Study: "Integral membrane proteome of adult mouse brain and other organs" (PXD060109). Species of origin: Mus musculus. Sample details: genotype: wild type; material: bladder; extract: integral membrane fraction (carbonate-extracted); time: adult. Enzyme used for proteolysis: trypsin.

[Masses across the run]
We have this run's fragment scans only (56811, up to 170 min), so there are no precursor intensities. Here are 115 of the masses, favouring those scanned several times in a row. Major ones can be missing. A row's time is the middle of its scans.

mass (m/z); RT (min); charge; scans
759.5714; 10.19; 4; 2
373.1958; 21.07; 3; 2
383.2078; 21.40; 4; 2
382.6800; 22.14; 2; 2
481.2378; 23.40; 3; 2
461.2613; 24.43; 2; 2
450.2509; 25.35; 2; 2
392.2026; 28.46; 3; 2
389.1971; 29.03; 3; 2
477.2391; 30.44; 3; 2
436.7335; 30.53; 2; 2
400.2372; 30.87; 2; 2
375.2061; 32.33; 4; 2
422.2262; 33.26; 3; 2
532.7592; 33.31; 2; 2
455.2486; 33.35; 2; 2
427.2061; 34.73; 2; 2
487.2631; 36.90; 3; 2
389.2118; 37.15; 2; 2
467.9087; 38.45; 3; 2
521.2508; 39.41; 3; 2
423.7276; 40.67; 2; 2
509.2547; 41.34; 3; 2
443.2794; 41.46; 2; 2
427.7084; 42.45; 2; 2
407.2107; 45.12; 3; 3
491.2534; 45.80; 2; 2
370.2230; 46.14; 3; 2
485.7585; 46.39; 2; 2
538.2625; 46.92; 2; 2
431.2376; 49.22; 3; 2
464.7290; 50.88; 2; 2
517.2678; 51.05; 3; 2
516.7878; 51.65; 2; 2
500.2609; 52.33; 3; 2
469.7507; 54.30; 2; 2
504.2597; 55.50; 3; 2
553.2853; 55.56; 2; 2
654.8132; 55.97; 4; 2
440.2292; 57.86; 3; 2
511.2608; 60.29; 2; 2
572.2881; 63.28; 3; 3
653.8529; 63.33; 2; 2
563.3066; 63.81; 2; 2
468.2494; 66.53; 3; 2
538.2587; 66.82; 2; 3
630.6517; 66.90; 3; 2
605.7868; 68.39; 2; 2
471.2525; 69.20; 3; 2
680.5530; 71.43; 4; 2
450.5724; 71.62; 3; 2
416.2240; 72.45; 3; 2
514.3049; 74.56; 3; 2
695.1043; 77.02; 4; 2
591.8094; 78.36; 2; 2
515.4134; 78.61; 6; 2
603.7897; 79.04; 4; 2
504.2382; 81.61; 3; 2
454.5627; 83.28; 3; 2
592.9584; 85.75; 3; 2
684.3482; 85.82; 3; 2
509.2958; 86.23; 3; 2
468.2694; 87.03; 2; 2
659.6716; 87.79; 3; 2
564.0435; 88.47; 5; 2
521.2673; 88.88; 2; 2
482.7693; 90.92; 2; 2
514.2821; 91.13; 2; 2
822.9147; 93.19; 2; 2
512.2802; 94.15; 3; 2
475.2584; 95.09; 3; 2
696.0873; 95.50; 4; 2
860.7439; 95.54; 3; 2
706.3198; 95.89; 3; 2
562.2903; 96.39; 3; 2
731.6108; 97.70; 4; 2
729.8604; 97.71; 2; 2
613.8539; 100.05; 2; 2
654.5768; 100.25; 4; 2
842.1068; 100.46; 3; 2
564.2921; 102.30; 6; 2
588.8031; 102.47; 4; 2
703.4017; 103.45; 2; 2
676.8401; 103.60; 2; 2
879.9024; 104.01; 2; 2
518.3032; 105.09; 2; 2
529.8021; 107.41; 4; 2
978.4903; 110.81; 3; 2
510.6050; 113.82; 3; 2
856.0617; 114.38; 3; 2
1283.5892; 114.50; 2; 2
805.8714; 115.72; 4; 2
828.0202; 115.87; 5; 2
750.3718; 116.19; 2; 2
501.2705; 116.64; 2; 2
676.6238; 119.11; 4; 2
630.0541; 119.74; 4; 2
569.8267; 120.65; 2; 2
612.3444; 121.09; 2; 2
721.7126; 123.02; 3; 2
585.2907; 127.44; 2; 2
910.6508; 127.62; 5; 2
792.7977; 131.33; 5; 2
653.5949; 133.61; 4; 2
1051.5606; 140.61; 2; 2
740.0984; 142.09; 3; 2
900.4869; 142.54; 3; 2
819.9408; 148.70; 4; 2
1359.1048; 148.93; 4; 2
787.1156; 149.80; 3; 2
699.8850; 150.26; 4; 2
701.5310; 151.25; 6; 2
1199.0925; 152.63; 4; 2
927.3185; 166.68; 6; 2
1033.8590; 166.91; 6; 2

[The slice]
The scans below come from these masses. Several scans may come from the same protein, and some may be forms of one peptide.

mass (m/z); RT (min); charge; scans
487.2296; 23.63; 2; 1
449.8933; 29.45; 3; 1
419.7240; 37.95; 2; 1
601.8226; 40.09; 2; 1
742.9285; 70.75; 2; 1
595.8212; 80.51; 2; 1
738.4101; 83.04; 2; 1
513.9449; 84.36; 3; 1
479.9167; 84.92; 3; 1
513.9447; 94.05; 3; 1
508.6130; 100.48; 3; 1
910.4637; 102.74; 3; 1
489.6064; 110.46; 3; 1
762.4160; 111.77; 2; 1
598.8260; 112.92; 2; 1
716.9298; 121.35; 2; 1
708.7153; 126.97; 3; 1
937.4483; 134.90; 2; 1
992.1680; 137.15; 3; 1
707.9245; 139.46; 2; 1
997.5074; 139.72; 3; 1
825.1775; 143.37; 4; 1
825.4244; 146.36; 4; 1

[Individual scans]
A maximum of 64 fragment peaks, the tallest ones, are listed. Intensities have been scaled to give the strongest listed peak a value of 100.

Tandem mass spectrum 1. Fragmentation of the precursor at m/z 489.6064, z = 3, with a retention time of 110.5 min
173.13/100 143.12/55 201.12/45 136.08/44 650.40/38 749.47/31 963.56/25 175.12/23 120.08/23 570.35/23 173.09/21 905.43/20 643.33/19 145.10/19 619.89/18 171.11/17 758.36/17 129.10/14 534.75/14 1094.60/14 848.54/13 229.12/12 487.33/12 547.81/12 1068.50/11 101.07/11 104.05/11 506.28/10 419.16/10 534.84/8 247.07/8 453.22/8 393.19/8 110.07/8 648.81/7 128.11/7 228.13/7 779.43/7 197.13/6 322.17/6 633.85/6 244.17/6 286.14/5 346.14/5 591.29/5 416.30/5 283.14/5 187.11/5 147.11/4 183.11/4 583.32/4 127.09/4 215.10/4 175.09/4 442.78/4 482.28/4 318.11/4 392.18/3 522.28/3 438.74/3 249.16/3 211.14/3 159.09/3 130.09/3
Peak annotations:
| m/z | ion |
|---|---|
| 175.12 | y1 |
| 416.30 | y3 |
| 487.33 | y4 |
| 650.40 | y5 |
| 749.47 | y6 |
| 848.54 | y7 |
| 963.56 | y8 |
| 482.28 | y8(2+) |
| 1094.60 | y9 |
| 547.81 | y9(2+) |
| 583.32 | y10(2+) |
| 633.85 | y11(2+) |
| 201.12 | b2 |
| 183.11 | b2-H2O |
| 173.13 | a2 |
| 145.10 | internal-TA-CO |
| 173.09 | internal-TA |
| 187.11 | internal-DV-CO |
| 215.10 | internal-DV |
| 247.07 | internal-MD |
| 318.11 | internal-AMD |
| 346.14 | internal-MDV |
| 419.16 | internal-TAMD |
| 104.05 | imm(M) |
| 136.08 | imm(Y) |
Putative peptide: TVTAMDVVYALKR [99%]

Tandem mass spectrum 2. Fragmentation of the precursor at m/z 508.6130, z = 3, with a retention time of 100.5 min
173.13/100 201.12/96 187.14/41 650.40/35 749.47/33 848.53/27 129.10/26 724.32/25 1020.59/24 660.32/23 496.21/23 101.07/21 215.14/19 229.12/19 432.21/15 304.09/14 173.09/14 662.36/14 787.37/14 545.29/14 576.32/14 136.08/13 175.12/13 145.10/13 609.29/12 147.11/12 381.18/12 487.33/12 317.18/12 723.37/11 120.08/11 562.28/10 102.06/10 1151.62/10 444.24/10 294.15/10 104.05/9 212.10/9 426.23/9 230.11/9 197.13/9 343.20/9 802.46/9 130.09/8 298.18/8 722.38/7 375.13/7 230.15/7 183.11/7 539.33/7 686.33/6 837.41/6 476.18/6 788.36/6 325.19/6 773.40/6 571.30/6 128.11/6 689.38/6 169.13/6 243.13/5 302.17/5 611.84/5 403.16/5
Against scan 1, the neutral mass is about 57.02 Da heavier. The peaks in common include that scan's b2, y1, y4, y5, y6 and y7. Moved by the same mass, divided by the ion's charge: scan 1's y8 to 1020.59, y9 to 1151.62, y9(2+) to 576.32, y10(2+) to 611.84, y11(2+) to 662.36.
Peak annotations:
| m/z | ion |
|---|---|
| 175.12 | y1 |
| 487.33 | y4 |
| 650.40 | y5 |
| 749.47 | y6 |
| 848.53 | y7 |
| 1020.59 | y8 |
| 1151.62 | y9 |
| 576.32 | y9(2+) |
| 611.84 | y10(2+) |
| 662.36 | y11(2+) |
| 201.12 | b2 |
| 302.17 | b3 |
| 183.11 | b2-H2O |
| 173.13 | a2 |
| 145.10 | internal-TA-CO |
| 173.09 | internal-TA |
| 304.09 | internal-MD(cam) |
| 375.13 | internal-AMD(cam) |
| 403.16 | internal-MD(cam)V |
| 476.18 | internal-TAMD(cam) |
| 104.05 | imm(M) |
| 136.08 | imm(Y) |
Putative peptide: TVTAMD(cam)VVYALKR [90%]

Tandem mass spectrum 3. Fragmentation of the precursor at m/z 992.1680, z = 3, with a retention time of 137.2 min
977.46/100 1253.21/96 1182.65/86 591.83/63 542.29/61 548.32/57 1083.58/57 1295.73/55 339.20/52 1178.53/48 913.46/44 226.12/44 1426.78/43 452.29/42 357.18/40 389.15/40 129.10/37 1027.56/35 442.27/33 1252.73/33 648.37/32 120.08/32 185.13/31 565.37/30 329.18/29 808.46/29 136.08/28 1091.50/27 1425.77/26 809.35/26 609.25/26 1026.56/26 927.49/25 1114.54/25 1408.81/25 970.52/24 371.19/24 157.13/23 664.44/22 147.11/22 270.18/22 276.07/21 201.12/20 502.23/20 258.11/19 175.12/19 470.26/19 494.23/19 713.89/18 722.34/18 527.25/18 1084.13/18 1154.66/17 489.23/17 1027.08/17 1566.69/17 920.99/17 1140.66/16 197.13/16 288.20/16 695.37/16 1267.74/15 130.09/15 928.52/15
Peak annotations:
| m/z | ion |
|---|---|
| 147.11 | y1 |
| 494.23 | y4 |
| 609.25 | y5 |
| 722.34 | y6 |
| 977.46 | y9 |
| 489.23 | y9(2+) |
| 1091.50 | y10 |
| 1178.53 | y11 |
| 1566.69 | y14 |
| 927.49 | b9 |
| 1026.56 | b10 |
| 1083.58 | b11 |
| 542.29 | b11(2+) |
| 1182.65 | b12 |
| 591.83 | b12(2+) |
| 1295.73 | b13 |
| 648.37 | b13(2+) |
| 1408.81 | b14 |
| 129.10 | y1-H2O |
| 130.09 | y1-NH3 |
| 201.12 | y2-NH3 |
| 913.46 | y9-CH4SO |
| 1114.54 | y11-CH4SO |
| 1154.66 | a12 |
| 1267.74 | a13 |
| 270.18 | internal-GVI |
| 389.15 | internal-IC(cam)D |
| 502.23 | internal-IIC(cam)D |
Putative peptide: LGRPSLSSEVGVIIC(cam)DISNPASLDEM(ox)AK [90%]
Probably co-isolated: IAEGVPQLLIVLTAEPSGDDVRGPSVVLK, 3+, precursor 991.56. Ions: b2 185.13, b4 371.19, b5 470.26, b8 808.46, y14 1425.77

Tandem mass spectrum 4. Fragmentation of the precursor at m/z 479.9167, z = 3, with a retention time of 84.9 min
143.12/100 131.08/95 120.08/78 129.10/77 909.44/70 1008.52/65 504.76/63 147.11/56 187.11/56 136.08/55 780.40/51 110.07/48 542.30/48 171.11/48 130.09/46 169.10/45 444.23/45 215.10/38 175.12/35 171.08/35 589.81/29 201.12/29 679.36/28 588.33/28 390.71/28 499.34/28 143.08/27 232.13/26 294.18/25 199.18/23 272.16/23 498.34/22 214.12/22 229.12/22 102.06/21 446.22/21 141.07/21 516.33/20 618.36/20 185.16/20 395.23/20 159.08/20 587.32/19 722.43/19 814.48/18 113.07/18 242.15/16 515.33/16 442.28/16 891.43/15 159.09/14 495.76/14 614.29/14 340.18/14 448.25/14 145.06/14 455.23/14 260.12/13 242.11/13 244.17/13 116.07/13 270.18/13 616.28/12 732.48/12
Peak annotations:
| m/z | ion |
|---|---|
| 147.11 | y1 |
| 294.18 | y2 |
| 395.23 | y3 |
| 542.30 | y4 |
| 679.36 | y5 |
| 340.18 | y5(2+) |
| 780.40 | y6 |
| 390.71 | y6(2+) |
| 909.44 | y7 |
| 455.23 | y7(2+) |
| 1008.52 | y8 |
| 504.76 | y8(2+) |
| 589.81 | y10(2+) |
| 159.08 | b1 |
| 260.12 | b2 |
| 129.10 | y1-H2O |
| 130.09 | y1-NH3 |
| 891.43 | y7-H2O |
| 446.22 | y7-H2O(2+) |
| 495.76 | y8-H2O(2+) |
| 242.11 | b2-H2O |
| 131.08 | a1 |
| 232.13 | a2 |
| 143.12 | internal-GI-CO |
| 171.11 | internal-GI |
| 201.12 | internal-VE-CO |
| 229.12 | internal-VE |
| 270.18 | internal-GIV |
| 272.16 | internal-TGI |
| 102.06 | imm(E) |
| 110.07 | imm(H) |
| 120.08 | imm(F) |
Putative peptide: (cam)-TTGIVETHFTFK [85%]

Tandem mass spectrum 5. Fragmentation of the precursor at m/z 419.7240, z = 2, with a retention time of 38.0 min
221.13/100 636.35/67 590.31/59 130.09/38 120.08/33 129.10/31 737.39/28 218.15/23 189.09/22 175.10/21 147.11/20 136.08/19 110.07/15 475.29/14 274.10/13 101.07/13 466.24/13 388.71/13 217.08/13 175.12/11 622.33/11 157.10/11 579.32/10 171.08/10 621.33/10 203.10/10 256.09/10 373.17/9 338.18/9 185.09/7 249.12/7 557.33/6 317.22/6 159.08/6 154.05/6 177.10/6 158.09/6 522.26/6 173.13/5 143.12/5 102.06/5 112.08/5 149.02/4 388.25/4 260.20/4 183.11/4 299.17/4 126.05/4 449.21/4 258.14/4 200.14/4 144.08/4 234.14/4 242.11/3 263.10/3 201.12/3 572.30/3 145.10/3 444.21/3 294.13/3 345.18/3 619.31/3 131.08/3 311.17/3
Peak annotations:
| m/z | ion |
|---|---|
| 175.12 | y1 |
| 338.18 | y2 |
| 466.24 | y3 |
| 579.32 | y4 |
| 636.35 | y5 |
| 737.39 | y6 |
| 203.10 | b2 |
| 158.09 | y1-NH3 |
| 449.21 | y3-NH3 |
| 619.31 | y5-NH3 |
| 185.09 | b2-H2O |
| 242.11 | b3-H2O |
| 175.10 | a2 |
| 299.17 | internal-GLQ |
| 101.07 | imm(Q) |
| 136.08 | imm(Y) |
Putative peptide: TTGLQYR [99%]
Probably co-isolated: TFDSAVAK, 2+, precursor 419.72. Ions: y1 147.11, y2 218.15, b2 249.12, y3 317.22, y4 388.25, y5 475.29, y6 590.31

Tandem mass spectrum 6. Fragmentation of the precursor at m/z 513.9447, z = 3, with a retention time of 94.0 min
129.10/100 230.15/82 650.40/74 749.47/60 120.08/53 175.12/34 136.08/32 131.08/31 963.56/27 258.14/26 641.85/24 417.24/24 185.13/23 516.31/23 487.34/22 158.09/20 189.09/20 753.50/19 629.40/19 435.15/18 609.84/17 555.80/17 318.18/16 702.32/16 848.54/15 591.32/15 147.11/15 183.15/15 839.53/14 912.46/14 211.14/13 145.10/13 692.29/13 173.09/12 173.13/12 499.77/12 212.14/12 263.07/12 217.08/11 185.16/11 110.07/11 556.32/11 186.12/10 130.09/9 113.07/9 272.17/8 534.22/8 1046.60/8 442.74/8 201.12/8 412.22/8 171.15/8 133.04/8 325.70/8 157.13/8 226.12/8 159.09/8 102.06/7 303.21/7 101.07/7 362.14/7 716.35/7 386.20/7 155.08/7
Against scan 2, the neutral mass is about 16.00 Da heavier. Recurring here: scan 2's y1, y4, y5, y6 and y7.
Peak annotations:
| m/z | ion |
|---|---|
| 175.12 | y1 |
| 303.21 | y2 |
| 487.34 | y4 |
| 650.40 | y5 |
| 325.70 | y5(2+) |
| 749.47 | y6 |
| 848.54 | y7 |
| 963.56 | y8 |
| 555.80 | y9(2+) |
| 591.32 | y10(2+) |
| 641.85 | y11(2+) |
| 258.14 | b2 |
| 692.29 | b6 |
| 158.09 | y1-NH3 |
| 1046.60 | y9-CH4SO |
| 609.84 | y11-CH4SO(2+) |
| 412.22 | b4-H2O |
| 131.08 | a1 |
| 230.15 | a2 |
| 145.10 | internal-TA-CO |
| 155.08 | internal-TA-H2O |
| 157.13 | internal-AL-CO |
| 173.09 | internal-TA |
| 173.13 | internal-VT-CO |
| 185.13 | internal-AL |
| 201.12 | internal-VT |
| 263.07 | internal-M(ox)D |
| 362.14 | internal-M(ox)DV |
| 435.15 | internal-TAM(ox)D |
| 136.08 | imm(Y) |
Putative peptide: (cam)-TVTAM(ox)DVVYALKR [60%]

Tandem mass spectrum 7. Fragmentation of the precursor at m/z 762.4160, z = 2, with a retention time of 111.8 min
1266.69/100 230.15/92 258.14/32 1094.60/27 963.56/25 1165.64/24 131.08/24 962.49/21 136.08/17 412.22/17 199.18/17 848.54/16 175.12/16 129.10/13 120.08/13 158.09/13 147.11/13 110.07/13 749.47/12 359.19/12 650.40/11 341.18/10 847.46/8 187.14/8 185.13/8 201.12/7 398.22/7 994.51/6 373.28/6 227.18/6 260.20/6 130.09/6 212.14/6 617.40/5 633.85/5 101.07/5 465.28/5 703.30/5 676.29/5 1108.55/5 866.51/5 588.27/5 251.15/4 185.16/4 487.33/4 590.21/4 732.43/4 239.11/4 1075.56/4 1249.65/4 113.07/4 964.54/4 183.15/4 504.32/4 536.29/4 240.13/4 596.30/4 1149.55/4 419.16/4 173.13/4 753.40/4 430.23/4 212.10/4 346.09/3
The same neutral mass as scan 2, at another charge, but 11 min later. A modification may sit on another residue here, which would move the fragments between the two sites. Shared peaks include that scan's y1, y4, y5, y6 and y7.
Peak annotations:
| m/z | ion |
|---|---|
| 175.12 | y1 |
| 487.33 | y4 |
| 650.40 | y5 |
| 749.47 | y6 |
| 848.54 | y7 |
| 963.56 | y8 |
| 1094.60 | y9 |
| 1165.64 | y10 |
| 1266.69 | y11 |
| 633.85 | y11(2+) |
| 258.14 | b2 |
| 359.19 | b3 |
| 430.23 | b4 |
| 676.29 | b6 |
| 158.09 | y1-NH3 |
| 240.13 | b2-H2O |
| 341.18 | b3-H2O |
| 412.22 | b4-H2O |
| 131.08 | a1 |
| 230.15 | a2 |
| 173.13 | internal-VT-CO |
| 185.13 | internal-AL |
| 201.12 | internal-VT |
| 419.16 | internal-TAMD |
| 136.08 | imm(Y) |
Putative peptide: (cam)-TVTAMDVVYALKR [60%]

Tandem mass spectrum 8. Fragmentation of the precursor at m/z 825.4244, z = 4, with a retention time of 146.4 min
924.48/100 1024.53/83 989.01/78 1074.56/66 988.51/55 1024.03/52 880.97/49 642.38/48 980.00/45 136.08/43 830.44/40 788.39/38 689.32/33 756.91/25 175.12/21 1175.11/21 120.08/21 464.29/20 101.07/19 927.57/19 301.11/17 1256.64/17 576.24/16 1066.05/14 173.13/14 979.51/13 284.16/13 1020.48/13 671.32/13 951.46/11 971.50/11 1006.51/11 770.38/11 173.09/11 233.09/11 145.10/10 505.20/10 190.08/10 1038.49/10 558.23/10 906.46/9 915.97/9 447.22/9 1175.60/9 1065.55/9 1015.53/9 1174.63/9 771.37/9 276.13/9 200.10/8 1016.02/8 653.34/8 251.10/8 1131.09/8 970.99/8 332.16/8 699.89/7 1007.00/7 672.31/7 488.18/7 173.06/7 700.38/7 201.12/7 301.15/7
Peak annotations:
| m/z | ion |
|---|---|
| 175.12 | y1 |
| 927.57 | y7 |
| 464.29 | y7(2+) |
| 642.38 | y10(2+) |
| 699.89 | y11(2+) |
| 756.91 | y12(2+) |
| 830.44 | y13(2+) |
| 880.97 | y14(2+) |
| 924.48 | y15(2+) |
| 988.51 | y16(2+) |
| 1024.03 | y17(2+) |
| 1074.56 | y18(2+) |
| 1131.09 | y19(2+) |
| 173.06 | b2 |
| 301.11 | b3 |
| 505.20 | b5 |
| 576.24 | b6 |
| 689.32 | b7 |
| 788.39 | b8 |
| 951.46 | b9 |
| 1038.49 | b10 |
| 915.97 | y15-NH3(2+) |
| 979.51 | y16-H2O(2+) |
| 980.00 | y16-NH3(2+) |
| 1065.55 | y18-H2O(2+) |
| 1066.05 | y18-NH3(2+) |
| 488.18 | b5-NH3 |
| 558.23 | b6-H2O |
| 671.32 | b7-H2O |
| 770.38 | b8-H2O |
| 771.37 | b8-NH3 |
| 1020.48 | b10-H2O |
| 145.10 | internal-TA-CO |
| 173.09 | internal-TA |
| 173.13 | internal-SI-CO |
| 200.10 | internal-AQ |
| 201.12 | internal-SI |
| 233.09 | internal-YS-H2O |
| 251.10 | internal-YS |
| 276.13 | internal-GFA |
| 301.15 | internal-TAQ |
| 101.07 | imm(Q) |
| 120.08 | imm(F) |
| 136.08 | imm(Y) |
| 989.01 | y16(2+) iso1 |
| 1024.53 | y17(2+) iso1 |
Putative peptide: N(deam)GQGFALVYSITAQSTFNDLQDLREQILR [98%]

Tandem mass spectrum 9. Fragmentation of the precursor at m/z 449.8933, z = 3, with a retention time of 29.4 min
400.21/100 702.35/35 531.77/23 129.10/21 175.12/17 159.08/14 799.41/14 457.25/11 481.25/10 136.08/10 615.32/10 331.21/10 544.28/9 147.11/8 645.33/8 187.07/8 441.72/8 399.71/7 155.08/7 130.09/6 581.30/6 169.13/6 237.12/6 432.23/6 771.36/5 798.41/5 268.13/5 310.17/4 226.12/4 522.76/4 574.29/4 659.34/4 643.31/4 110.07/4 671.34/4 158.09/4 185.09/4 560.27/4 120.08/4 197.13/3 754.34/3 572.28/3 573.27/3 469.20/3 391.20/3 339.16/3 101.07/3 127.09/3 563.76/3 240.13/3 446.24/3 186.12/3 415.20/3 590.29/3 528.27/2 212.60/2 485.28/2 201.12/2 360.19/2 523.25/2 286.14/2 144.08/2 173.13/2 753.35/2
Peak annotations:
| m/z | ion |
|---|---|
| 175.12 | y1 |
| 399.71 | y6(2+) |
| 481.25 | y7(2+) |
| 531.77 | y8(2+) |
| 581.30 | y9(2+) |
| 187.07 | b2 |
| 286.14 | b3 |
| 158.09 | y1-NH3 |
| 391.20 | y6-NH3(2+) |
| 522.76 | y8-H2O(2+) |
| 523.25 | y8-NH3(2+) |
| 268.13 | b3-H2O |
| 159.08 | a2 |
| 110.07 | imm(H) |
| 136.08 | imm(Y) |
Putative peptide: DAVTYTEH(cam)AKR [45%]; or DAVTYTEHAK(cam)R [15%]; or DAVTYTE(cam)HAKR [15%]

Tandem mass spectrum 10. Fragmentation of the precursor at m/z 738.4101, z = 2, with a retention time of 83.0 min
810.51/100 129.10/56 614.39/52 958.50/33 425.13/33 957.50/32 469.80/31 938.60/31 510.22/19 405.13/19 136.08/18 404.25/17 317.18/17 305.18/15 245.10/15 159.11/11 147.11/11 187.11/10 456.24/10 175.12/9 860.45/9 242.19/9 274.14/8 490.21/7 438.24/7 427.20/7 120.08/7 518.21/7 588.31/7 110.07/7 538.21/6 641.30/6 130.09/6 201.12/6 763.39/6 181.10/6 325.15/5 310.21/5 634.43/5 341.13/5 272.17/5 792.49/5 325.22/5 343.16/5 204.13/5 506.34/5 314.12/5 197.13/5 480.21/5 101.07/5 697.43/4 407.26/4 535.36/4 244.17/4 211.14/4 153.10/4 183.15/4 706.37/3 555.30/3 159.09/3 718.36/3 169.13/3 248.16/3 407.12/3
Peak annotations:
| m/z | ion |
|---|---|
| 147.11 | y1 |
| 248.16 | y2 |
| 305.18 | y3 |
| 404.25 | y4 |
| 614.39 | y6 |
| 810.51 | y8 |
| 938.60 | y9 |
| 469.80 | y9(2+) |
| 187.11 | b2 |
| 274.14 | b3 |
| 425.13 | b4 |
| 538.21 | b5 |
| 129.10 | y1-H2O |
| 130.09 | y1-NH3 |
| 792.49 | y8-H2O |
| 407.12 | b4-H2O |
| 159.11 | a2 |
| 510.22 | a5 |
| 169.13 | internal-PV-CO |
| 183.15 | internal-PI-CO |
| 197.13 | internal-PV |
| 211.14 | internal-PI |
| 242.19 | internal-LK |
| 310.21 | internal-VPI |
| 325.22 | internal-KPV |
| 407.26 | internal-PVPI |
| 480.21 | internal-SC(triox)LK |
Putative peptide: SVSC(triox)LKPVPIVGTK [90%]

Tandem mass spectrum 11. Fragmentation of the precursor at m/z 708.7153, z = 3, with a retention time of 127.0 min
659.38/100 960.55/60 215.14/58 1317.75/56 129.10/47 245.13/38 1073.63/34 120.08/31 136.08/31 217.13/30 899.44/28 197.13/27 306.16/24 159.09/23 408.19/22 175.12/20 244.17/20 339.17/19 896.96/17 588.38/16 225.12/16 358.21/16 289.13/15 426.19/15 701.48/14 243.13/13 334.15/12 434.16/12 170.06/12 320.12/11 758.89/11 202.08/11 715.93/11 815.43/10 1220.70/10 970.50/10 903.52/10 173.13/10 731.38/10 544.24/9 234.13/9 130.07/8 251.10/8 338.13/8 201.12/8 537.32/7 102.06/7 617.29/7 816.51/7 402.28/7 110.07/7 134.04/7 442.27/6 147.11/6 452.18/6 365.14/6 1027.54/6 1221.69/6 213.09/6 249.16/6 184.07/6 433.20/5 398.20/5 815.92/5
Peak annotations:
| m/z | ion |
|---|---|
| 175.12 | y1 |
| 402.28 | y3 |
| 588.38 | y5 |
| 816.51 | y7 |
| 903.52 | y8 |
| 960.55 | y9 |
| 1073.63 | y10 |
| 537.32 | y10(2+) |
| 1220.70 | y11 |
| 1317.75 | y12 |
| 659.38 | y12(2+) |
| 715.93 | y13(2+) |
| 243.13 | b2 |
| 225.12 | b2-H2O |
| 339.17 | b3-H2O |
| 426.19 | b4-H2O |
| 102.06 | a1 |
| 215.14 | a2 |
| 173.13 | internal-SI-CO |
| 184.07 | internal-NS-H2O |
| 201.12 | internal-SI |
| 202.08 | internal-NS |
| 217.13 | internal-PF-CO |
| 245.13 | internal-PF |
| 251.10 | internal-SY |
| 320.12 | internal-SYS-H2O |
| 338.13 | internal-SYS |
| 358.21 | internal-IPF |
| 365.14 | internal-NSY |
| 617.29 | internal-PFLGSD |
| 120.08 | imm(F) |
| 136.08 | imm(Y) |
Putative peptide: ELNSYSIPFLGSDISVVKR [99%]

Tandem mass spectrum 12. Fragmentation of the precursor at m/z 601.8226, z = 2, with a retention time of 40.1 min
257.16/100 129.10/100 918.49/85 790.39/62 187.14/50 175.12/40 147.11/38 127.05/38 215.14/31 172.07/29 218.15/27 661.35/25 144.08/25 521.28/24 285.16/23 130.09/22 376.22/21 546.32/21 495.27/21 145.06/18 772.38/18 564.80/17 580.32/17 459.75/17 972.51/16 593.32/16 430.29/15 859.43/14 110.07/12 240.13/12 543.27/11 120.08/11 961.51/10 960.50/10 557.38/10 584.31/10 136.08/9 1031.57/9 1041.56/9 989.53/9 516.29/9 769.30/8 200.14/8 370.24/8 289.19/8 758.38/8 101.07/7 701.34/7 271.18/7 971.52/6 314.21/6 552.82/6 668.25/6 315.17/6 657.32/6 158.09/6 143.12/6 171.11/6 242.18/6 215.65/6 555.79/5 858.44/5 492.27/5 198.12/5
Peak annotations:
| m/z | ion |
|---|---|
| 147.11 | y1 |
| 218.15 | y2 |
| 289.19 | y3 |
| 376.22 | y4 |
| 546.32 | y6 |
| 661.35 | y7 |
| 790.39 | y8 |
| 918.49 | y9 |
| 459.75 | y9(2+) |
| 1031.57 | y10 |
| 516.29 | y10(2+) |
| 172.07 | b1 |
| 285.16 | b2 |
| 657.32 | b5 |
| 129.10 | y1-H2O |
| 130.09 | y1-NH3 |
| 200.14 | y2-H2O |
| 271.18 | y3-H2O |
| 772.38 | y8-H2O |
| 144.08 | a1 |
| 257.16 | a2 |
| 143.12 | internal-GI-CO |
| 171.11 | internal-GI |
| 242.18 | internal-LK |
Putative peptide: (cam)-NLKEDGISAAK [90%]

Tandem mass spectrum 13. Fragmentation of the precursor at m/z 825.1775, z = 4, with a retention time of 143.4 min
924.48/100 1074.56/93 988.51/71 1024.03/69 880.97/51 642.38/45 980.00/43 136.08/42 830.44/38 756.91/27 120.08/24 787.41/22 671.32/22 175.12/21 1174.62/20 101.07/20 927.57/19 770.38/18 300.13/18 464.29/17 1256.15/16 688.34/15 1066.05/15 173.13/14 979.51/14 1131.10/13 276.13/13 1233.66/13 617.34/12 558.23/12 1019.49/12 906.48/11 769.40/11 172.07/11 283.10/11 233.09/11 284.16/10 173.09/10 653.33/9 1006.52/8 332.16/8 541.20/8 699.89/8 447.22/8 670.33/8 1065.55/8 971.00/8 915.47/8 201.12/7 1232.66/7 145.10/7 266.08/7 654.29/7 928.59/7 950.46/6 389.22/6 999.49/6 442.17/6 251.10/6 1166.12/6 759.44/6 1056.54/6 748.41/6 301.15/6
Relative to scan 8, the neutral mass is about 0.99 Da lighter. Shared peaks include scan 8's y12(2+), y13(2+), y14(2+), y15(2+), y16(2+), y17(2+), y18(2+) and y19(2+). Shifted by that mass: that scan's b2 to 172.07, b3 to 300.13, b7 to 688.34, b8 to 787.41.
Peak annotations:
| m/z | ion |
|---|---|
| 175.12 | y1 |
| 927.57 | y7 |
| 464.29 | y7(2+) |
| 642.38 | y10(2+) |
| 699.89 | y11(2+) |
| 756.91 | y12(2+) |
| 830.44 | y13(2+) |
| 880.97 | y14(2+) |
| 924.48 | y15(2+) |
| 988.51 | y16(2+) |
| 1024.03 | y17(2+) |
| 1074.56 | y18(2+) |
| 1131.10 | y19(2+) |
| 1174.62 | y20(2+) |
| 1256.15 | y21(2+) |
| 172.07 | b2 |
| 300.13 | b3 |
| 688.34 | b7 |
| 787.41 | b8 |
| 979.51 | y16-H2O(2+) |
| 980.00 | y16-NH3(2+) |
| 1065.55 | y18-H2O(2+) |
| 1066.05 | y18-NH3(2+) |
| 283.10 | b3-NH3 |
| 558.23 | b6-NH3 |
| 670.33 | b7-H2O |
| 671.32 | b7-NH3 |
| 769.40 | b8-H2O |
| 770.38 | b8-NH3 |
| 1019.49 | b10-H2O |
| 145.10 | internal-TA-CO |
| 173.09 | internal-TA |
| 173.13 | internal-SI-CO |
| 201.12 | internal-SI |
| 233.09 | internal-YS-H2O |
| 251.10 | internal-YS |
| 276.13 | internal-GFA |
| 301.15 | internal-TAQ |
| 389.22 | internal-GFAL |
| 101.07 | imm(Q) |
| 120.08 | imm(F) |
| 136.08 | imm(Y) |
Putative peptide: NGQGFALVYSITAQSTFNDLQDLREQILR [99%]

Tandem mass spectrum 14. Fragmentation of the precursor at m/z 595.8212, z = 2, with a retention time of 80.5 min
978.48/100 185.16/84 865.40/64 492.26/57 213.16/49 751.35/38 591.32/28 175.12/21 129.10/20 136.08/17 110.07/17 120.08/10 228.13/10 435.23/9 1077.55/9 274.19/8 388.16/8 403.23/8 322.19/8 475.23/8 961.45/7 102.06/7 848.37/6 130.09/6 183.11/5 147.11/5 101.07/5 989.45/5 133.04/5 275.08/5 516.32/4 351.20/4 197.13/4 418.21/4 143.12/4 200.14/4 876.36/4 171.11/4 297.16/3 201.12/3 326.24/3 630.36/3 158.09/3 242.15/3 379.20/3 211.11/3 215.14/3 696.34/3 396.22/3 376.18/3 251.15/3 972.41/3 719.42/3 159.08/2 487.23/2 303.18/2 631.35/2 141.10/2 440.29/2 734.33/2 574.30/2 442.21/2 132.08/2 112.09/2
Peak annotations:
| m/z | ion |
|---|---|
| 175.12 | y1 |
| 435.23 | y3 |
| 492.26 | y4 |
| 591.32 | y5 |
| 751.35 | y6 |
| 376.18 | y6(2+) |
| 865.40 | y7 |
| 978.48 | y8 |
| 1077.55 | y9 |
| 213.16 | b2 |
| 326.24 | b3 |
| 440.29 | b4 |
| 158.09 | y1-NH3 |
| 418.21 | y3-NH3 |
| 475.23 | y4-NH3 |
| 574.30 | y5-NH3 |
| 734.33 | y6-NH3 |
| 848.37 | y7-NH3 |
| 961.45 | y8-NH3 |
| 185.16 | a2 |
| 200.14 | internal-LN-CO |
| 228.13 | internal-LN |
| 275.08 | internal-NC(cam) |
| 388.16 | internal-LNC(cam) |
| 487.23 | internal-VLNC(cam) |
| 112.09 | imm(R-NH3) |
| 133.04 | imm(C(cam)) |
| 136.08 | imm(Y) |
Putative peptide: LVLNC(cam)VGPYR [99%]

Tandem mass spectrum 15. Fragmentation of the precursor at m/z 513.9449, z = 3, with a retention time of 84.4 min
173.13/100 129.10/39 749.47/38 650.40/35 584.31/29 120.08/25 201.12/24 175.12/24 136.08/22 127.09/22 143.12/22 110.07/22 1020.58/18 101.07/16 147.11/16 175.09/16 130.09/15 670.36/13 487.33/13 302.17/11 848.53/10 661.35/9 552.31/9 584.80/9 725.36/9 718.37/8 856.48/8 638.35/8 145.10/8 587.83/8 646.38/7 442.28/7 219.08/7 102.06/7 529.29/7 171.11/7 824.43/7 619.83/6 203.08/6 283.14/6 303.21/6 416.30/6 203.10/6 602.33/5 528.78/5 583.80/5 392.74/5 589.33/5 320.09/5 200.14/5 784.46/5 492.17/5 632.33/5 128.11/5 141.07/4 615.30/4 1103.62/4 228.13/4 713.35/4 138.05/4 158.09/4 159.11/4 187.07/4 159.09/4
Against scan 2, this peptide measures about 16.00 Da heavier. Recurring here: scan 2's b2, b3, y1, y4, y5, y6, y7 and y8. Moved by the same mass, divided by the ion's charge: that scan's y9(2+) to 584.31, y10(2+) to 619.83, y11(2+) to 670.36.
Peak annotations:
| m/z | ion |
|---|---|
| 175.12 | y1 |
| 303.21 | y2 |
| 416.30 | y3 |
| 487.33 | y4 |
| 650.40 | y5 |
| 749.47 | y6 |
| 848.53 | y7 |
| 1020.58 | y8 |
| 584.31 | y9(2+) |
| 619.83 | y10(2+) |
| 670.36 | y11(2+) |
| 201.12 | b2 |
| 302.17 | b3 |
| 158.09 | y1-NH3 |
| 200.14 | y3-NH3(2+) |
| 1103.62 | y9-CH4SO |
| 552.31 | y9-CH4SO(2+) |
| 587.83 | y10-CH4SO(2+) |
| 638.35 | y11-CH4SO(2+) |
| 661.35 | y11-H2O(2+) |
| 173.13 | a2 |
| 219.08 | internal-AM(ox) |
| 320.09 | internal-M(ox)D(cam) |
| 492.17 | internal-TAM(ox)D(cam) |
| 136.08 | imm(Y) |
Putative peptide: TVTAM(ox)D(cam)VVYALKR [90%]

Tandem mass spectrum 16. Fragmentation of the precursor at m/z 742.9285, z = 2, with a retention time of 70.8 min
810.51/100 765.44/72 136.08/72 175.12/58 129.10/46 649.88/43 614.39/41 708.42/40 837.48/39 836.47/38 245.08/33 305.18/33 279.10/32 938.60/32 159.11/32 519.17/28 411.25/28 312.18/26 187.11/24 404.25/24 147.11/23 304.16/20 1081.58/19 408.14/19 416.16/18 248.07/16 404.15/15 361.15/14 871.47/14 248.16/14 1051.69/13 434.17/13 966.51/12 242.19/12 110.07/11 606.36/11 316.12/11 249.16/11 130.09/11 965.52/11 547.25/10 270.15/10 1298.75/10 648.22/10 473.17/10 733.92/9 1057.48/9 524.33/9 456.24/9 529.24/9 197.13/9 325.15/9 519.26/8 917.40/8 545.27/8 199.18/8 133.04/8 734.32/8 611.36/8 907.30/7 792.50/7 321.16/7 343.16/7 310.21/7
Relative to scan 10, this peptide measures about 9.04 Da heavier. Shared peaks include scan 10's b2, y1, y2, y3, y4, y6, y8 and y9. Shifted by that mass: scan 10's b4 to 434.17, b5 to 547.25.
Peak annotations:
| m/z | ion |
|---|---|
| 147.11 | y1 |
| 248.16 | y2 |
| 305.18 | y3 |
| 404.25 | y4 |
| 614.39 | y6 |
| 810.51 | y8 |
| 938.60 | y9 |
| 1051.69 | y10 |
| 606.36 | y11(2+) |
| 1298.75 | y12 |
| 649.88 | y12(2+) |
| 187.11 | b2 |
| 434.17 | b4 |
| 547.25 | b5 |
| 871.47 | b8 |
| 129.10 | y1-H2O |
| 130.09 | y1-NH3 |
| 792.50 | y8-H2O |
| 416.16 | b4-H2O |
| 529.24 | b5-H2O |
| 159.11 | a2 |
| 519.26 | a5 |
| 733.92 | precursor-H2O(2+) |
| 310.21 | internal-VPI |
| 361.15 | internal-SC(cam)L |
| 133.04 | imm(C(cam)) |
Putative peptide: SVSC(cam)LKPVPIVGTK [99%]

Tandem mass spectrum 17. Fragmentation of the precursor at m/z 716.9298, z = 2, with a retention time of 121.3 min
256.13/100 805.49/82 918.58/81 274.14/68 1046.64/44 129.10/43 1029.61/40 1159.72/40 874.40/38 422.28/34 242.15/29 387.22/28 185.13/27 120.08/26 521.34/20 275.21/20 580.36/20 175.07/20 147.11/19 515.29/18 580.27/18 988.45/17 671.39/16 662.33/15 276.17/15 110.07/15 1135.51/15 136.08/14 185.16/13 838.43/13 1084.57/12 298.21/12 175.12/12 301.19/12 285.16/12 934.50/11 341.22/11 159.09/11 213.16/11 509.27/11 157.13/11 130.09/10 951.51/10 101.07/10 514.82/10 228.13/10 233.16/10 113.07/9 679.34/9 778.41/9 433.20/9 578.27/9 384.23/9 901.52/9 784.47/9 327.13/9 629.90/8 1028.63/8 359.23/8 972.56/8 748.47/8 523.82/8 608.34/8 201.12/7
Peak annotations: -
Putative peptide: unknown

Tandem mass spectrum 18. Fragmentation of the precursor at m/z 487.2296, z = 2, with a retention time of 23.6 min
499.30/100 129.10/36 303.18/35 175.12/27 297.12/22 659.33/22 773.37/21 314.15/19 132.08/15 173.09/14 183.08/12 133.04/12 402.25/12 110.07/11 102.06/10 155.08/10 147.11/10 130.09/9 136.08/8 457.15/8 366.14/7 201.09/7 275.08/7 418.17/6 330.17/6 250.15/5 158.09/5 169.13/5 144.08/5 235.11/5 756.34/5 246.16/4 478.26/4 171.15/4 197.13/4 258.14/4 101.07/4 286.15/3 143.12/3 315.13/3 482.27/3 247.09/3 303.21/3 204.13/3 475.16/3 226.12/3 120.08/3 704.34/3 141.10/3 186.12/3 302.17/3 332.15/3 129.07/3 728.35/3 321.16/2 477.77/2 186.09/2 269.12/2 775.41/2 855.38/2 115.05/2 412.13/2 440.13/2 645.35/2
Peak annotations:
| m/z | ion |
|---|---|
| 175.12 | y1 |
| 246.16 | y2 |
| 303.18 | y3 |
| 402.25 | y4 |
| 499.30 | y5 |
| 250.15 | y5(2+) |
| 659.33 | y6 |
| 330.17 | y6(2+) |
| 773.37 | y7 |
| 201.09 | b2 |
| 315.13 | b3 |
| 475.16 | b4 |
| 158.09 | y1-NH3 |
| 286.15 | y3-NH3 |
| 482.27 | y5-NH3 |
| 756.34 | y7-NH3 |
| 183.08 | b2-H2O |
| 297.12 | b3-H2O |
| 457.15 | b4-H2O |
| 102.06 | a1 |
| 173.09 | a2 |
| 101.07 | internal-GA-CO |
| 129.07 | internal-GA |
| 169.13 | internal-PV-CO |
| 186.09 | internal-AN |
| 197.13 | internal-PV |
| 247.09 | internal-NC(cam)-CO |
| 275.08 | internal-NC(cam) |
| 133.04 | imm(C(cam)) |
Putative peptide: EANC(cam)PVGAR [99%]

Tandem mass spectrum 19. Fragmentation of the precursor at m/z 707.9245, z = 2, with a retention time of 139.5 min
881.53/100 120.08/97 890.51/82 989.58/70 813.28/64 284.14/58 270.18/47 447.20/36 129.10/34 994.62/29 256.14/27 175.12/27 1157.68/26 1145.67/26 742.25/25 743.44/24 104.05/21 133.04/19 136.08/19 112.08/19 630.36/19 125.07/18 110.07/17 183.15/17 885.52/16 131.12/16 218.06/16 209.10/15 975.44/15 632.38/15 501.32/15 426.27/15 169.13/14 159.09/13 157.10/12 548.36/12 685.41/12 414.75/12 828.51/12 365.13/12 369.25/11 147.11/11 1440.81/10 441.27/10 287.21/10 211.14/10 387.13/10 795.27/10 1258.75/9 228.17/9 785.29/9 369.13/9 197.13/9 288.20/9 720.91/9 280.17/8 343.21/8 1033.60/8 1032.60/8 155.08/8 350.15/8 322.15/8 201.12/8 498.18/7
Peak annotations:
| m/z | ion |
|---|---|
| 175.12 | y1 |
| 288.20 | y2 |
| 501.32 | y4 |
| 630.36 | y5 |
| 743.44 | y6 |
| 890.51 | y7 |
| 989.58 | y8 |
| 1145.67 | y9 |
| 1258.75 | y10 |
| 157.10 | b2 |
| 270.18 | b3 |
| 426.27 | b4 |
| 129.10 | a2 |
| 369.25 | internal-VLK(fo) |
| 120.08 | imm(F) |
Putative peptide: GVLK(fo)VFLENVIR [90%]

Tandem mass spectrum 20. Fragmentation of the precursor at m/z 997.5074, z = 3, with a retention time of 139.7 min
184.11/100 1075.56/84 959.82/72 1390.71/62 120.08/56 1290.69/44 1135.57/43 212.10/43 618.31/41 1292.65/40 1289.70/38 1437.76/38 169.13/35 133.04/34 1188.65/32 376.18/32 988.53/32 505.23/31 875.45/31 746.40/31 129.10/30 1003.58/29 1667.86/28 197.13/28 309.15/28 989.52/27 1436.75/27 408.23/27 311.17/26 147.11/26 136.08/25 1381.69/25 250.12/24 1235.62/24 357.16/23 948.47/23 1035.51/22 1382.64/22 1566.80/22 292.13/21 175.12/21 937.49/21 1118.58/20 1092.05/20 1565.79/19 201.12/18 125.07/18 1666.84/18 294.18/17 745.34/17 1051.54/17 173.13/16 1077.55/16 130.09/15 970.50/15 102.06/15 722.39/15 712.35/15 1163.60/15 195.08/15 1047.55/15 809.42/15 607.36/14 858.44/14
Peak annotations:
| m/z | ion |
|---|---|
| 147.11 | y1 |
| 376.18 | y3 |
| 505.23 | y4 |
| 618.31 | y5 |
| 746.40 | y6 |
| 875.45 | y7 |
| 988.53 | y8 |
| 1075.56 | y9 |
| 1188.65 | y10 |
| 1289.70 | y11 |
| 1436.75 | y12 |
| 1565.79 | y13 |
| 1666.84 | y14 |
| 970.50 | y16(2+) |
| 212.10 | b2 |
| 309.15 | b3 |
| 408.23 | b4 |
| 722.39 | b7 |
| 809.42 | b8 |
| 1051.54 | b10 |
| 129.10 | y1-H2O |
| 130.09 | y1-NH3 |
| 1381.69 | y24-NH3(2+) |
| 195.08 | b2-NH3 |
| 292.13 | b3-NH3 |
| 184.11 | a2 |
| 169.13 | internal-PV-CO |
| 173.13 | internal-SL-CO |
| 197.13 | internal-PV |
| 201.12 | internal-SL |
| 294.18 | internal-PPV |
| 311.17 | internal-PVN |
| 102.06 | imm(E) |
| 120.08 | imm(F) |
| 133.04 | imm(C(cam)) |
| 1290.69 | y11 iso1 |
| 1437.76 | y12 iso1 |
| 1566.80 | y13 iso1 |
Putative peptide: NPPVNSLSLEC(cam)LTEFTISLEKLENDK [99%]

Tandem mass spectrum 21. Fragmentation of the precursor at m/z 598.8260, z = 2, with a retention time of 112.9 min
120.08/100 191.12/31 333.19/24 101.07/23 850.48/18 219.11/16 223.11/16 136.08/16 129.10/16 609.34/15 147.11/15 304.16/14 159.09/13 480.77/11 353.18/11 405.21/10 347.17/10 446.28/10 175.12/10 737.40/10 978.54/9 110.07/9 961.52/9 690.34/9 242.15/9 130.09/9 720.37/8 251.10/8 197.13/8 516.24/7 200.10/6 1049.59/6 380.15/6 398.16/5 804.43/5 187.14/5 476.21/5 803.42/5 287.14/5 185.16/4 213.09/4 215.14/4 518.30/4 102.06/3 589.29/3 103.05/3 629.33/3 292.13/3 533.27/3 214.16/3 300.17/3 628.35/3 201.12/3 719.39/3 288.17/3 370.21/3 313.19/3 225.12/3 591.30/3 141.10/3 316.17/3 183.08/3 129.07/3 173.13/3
Peak annotations:
| m/z | ion |
|---|---|
| 147.11 | y1 |
| 333.19 | y2 |
| 446.28 | y3 |
| 609.34 | y4 |
| 737.40 | y5 |
| 850.48 | y6 |
| 978.54 | y7 |
| 1049.59 | y8 |
| 219.11 | b2 |
| 347.17 | b3 |
| 129.10 | y1-H2O |
| 130.09 | y1-NH3 |
| 316.17 | y2-NH3 |
| 720.37 | y5-NH3 |
| 961.52 | y7-NH3 |
| 191.12 | a2 |
| 200.10 | internal-AQ |
| 214.16 | internal-QL-CO |
| 242.15 | internal-QL |
| 292.13 | internal-QY |
| 300.17 | internal-LW |
| 313.19 | internal-AQL |
| 370.21 | internal-QLQ |
| 405.21 | internal-LQY |
| 518.30 | internal-LQYL |
| 533.27 | internal-QLQY |
| 101.07 | imm(Q) |
| 120.08 | imm(F) |
| 136.08 | imm(Y) |
| 159.09 | imm(W) |
Putative peptide: FAQLQYLWK [99%]

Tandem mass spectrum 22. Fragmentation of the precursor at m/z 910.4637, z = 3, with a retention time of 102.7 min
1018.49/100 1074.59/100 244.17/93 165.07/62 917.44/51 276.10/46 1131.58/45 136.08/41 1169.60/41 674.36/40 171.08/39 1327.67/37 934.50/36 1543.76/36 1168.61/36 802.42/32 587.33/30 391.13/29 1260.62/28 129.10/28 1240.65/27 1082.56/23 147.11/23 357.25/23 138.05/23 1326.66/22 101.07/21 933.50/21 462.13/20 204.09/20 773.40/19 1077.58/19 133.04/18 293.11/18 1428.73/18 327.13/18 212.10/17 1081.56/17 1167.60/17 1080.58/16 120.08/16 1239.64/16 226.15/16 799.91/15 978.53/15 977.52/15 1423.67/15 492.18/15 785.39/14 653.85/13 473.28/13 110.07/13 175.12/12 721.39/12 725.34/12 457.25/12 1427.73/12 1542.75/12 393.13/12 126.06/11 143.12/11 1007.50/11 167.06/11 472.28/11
Peak annotations:
| m/z | ion |
|---|---|
| 175.12 | y1 |
| 473.28 | y5 |
| 587.33 | y7 |
| 674.36 | y8 |
| 802.42 | y9 |
| 917.44 | y10 |
| 1018.49 | y11 |
| 1131.58 | y12 |
| 1260.62 | y13 |
| 1423.67 | y14 |
| 978.53 | b8 |
| 1077.58 | b9 |
| 653.85 | b12(2+) |
| 799.91 | b14(2+) |
| 785.39 | y9-NH3 |
| 101.07 | imm(Q) |
| 110.07 | imm(H) |
| 136.08 | imm(Y) |
Putative peptide: EEIHKDLLVTGAYEITDQSGGAGGLR [90%]

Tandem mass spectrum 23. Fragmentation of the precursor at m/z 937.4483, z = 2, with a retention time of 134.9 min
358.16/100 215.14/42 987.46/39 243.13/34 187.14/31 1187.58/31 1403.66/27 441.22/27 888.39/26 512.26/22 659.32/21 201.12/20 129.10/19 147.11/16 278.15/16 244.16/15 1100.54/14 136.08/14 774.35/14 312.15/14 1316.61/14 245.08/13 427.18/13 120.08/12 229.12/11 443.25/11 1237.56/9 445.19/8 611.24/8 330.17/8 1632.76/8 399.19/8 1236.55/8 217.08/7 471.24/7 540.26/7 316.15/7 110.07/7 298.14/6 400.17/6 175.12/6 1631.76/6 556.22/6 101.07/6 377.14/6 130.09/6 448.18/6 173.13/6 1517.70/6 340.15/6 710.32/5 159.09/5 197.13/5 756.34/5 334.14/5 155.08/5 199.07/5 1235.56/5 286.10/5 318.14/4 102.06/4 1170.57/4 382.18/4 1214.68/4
Peak annotations:
| m/z | ion |
|---|---|
| 147.11 | y1 |
| 278.15 | y2 |
| 441.22 | y3 |
| 512.26 | y4 |
| 659.32 | y5 |
| 888.39 | y7 |
| 987.46 | y8 |
| 1187.58 | y10 |
| 1316.61 | y11 |
| 1403.66 | y12 |
| 1631.76 | y14 |
| 243.13 | b2 |
| 358.16 | b3 |
| 471.24 | b4 |
| 774.35 | b7 |
| 1100.54 | b10 |
| 129.10 | y1-H2O |
| 130.09 | y1-NH3 |
| 340.15 | b3-H2O |
| 540.26 | b5-H2O |
| 756.34 | b7-H2O |
| 215.14 | a2 |
| 330.17 | a3 |
| 443.25 | a4 |
| 173.13 | internal-LS-CO |
| 199.07 | internal-SE-H2O |
| 201.12 | internal-LS |
| 217.08 | internal-SE |
| 229.12 | internal-DL |
| 245.08 | internal-ED |
| 298.14 | internal-DLS-H2O |
| 316.15 | internal-DLS |
| 334.14 | internal-DFA |
| 377.14 | internal-NDF |
| 382.18 | internal-FAY |
| 445.19 | internal-EDLS |
| 448.18 | internal-NDFA |
| 102.06 | imm(E) |
| 120.08 | imm(F) |
| 136.08 | imm(Y) |
| 1632.76 | y14 iso1 |
Putative peptide: LEDLSESIVNDFAYMK [99%]

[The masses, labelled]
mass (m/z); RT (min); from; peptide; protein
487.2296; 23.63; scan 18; EANC(cam)PVGAR; Col6a6
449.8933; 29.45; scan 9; DAVTYTEH(cam)AKR (only a guess); H4c1, if the peptide is right
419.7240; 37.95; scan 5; TTGLQYR; Daglb
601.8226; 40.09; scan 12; (cam)-NLKEDGISAAK; Gnao1
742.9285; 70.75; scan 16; SVSC(cam)LKPVPIVGTK; Sccpdh
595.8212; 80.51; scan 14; LVLNC(cam)VGPYR; Sccpdh
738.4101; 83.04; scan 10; SVSC(triox)LKPVPIVGTK; Sccpdh
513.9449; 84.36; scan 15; TVTAM(ox)D(cam)VVYALKR; H4c1
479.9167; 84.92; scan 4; (cam)-TTGIVETHFTFK; Gnao1 (or a close relative)
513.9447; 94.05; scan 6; (cam)-TVTAM(ox)DVVYALKR (uncertain); H4c1, if the peptide is right
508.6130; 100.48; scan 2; TVTAMD(cam)VVYALKR; H4c1
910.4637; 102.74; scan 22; EEIHKDLLVTGAYEITDQSGGAGGLR; Tmed10
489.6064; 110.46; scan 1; TVTAMDVVYALKR; H4c1
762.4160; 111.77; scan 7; (cam)-TVTAMDVVYALKR (uncertain); H4c1, if the peptide is right
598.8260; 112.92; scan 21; FAQLQYLWK; Slc66a3
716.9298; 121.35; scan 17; no label; -
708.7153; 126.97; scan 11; ELNSYSIPFLGSDISVVKR; Sccpdh
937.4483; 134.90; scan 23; LEDLSESIVNDFAYMK; Tmed10
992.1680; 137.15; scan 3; LGRPSLSSEVGVIIC(cam)DISNPASLDEM(ox)AK; Sccpdh
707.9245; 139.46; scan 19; GVLK(fo)VFLENVIR; H4c1
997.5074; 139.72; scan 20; NPPVNSLSLEC(cam)LTEFTISLEKLENDK; Eci1
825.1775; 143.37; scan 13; NGQGFALVYSITAQSTFNDLQDLREQILR; Rap1a (or a close relative)
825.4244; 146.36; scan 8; N(deam)GQGFALVYSITAQSTFNDLQDLREQILR; Rap1a (or a close relative)

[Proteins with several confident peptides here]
- Scans 1, 2, 15 and 19: 2 peptides of Histone H4 (H4c1, P62806). These scans cover residues 57-68 and 81-93 of its 103 residues. Scans 6, 7 and 9 may belong here too.
- Scans 3, 10, 11, 14 and 16: 4 peptides of Saccharopine dehydrogenase-like oxidoreductase (Sccpdh, Q8R127). These scans cover residues 63-90, 94-103, 215-228 and 240-258 of its 429 residues.
- Scans 4 and 12: 2 peptides of Guanine nucleotide-binding protein G(o) subunit alpha (Gnao1, P18872). These scans cover residues 22-32 and 182-193 of its 354 residues. 1 of the peptides could also come from a close relative.
- Scans 22 and 23: 2 peptides of Transmembrane emp24 domain-containing protein 10 (Tmed10, Q9D1D4). These scans cover residues 46-71 and 154-169 of its 219 residues.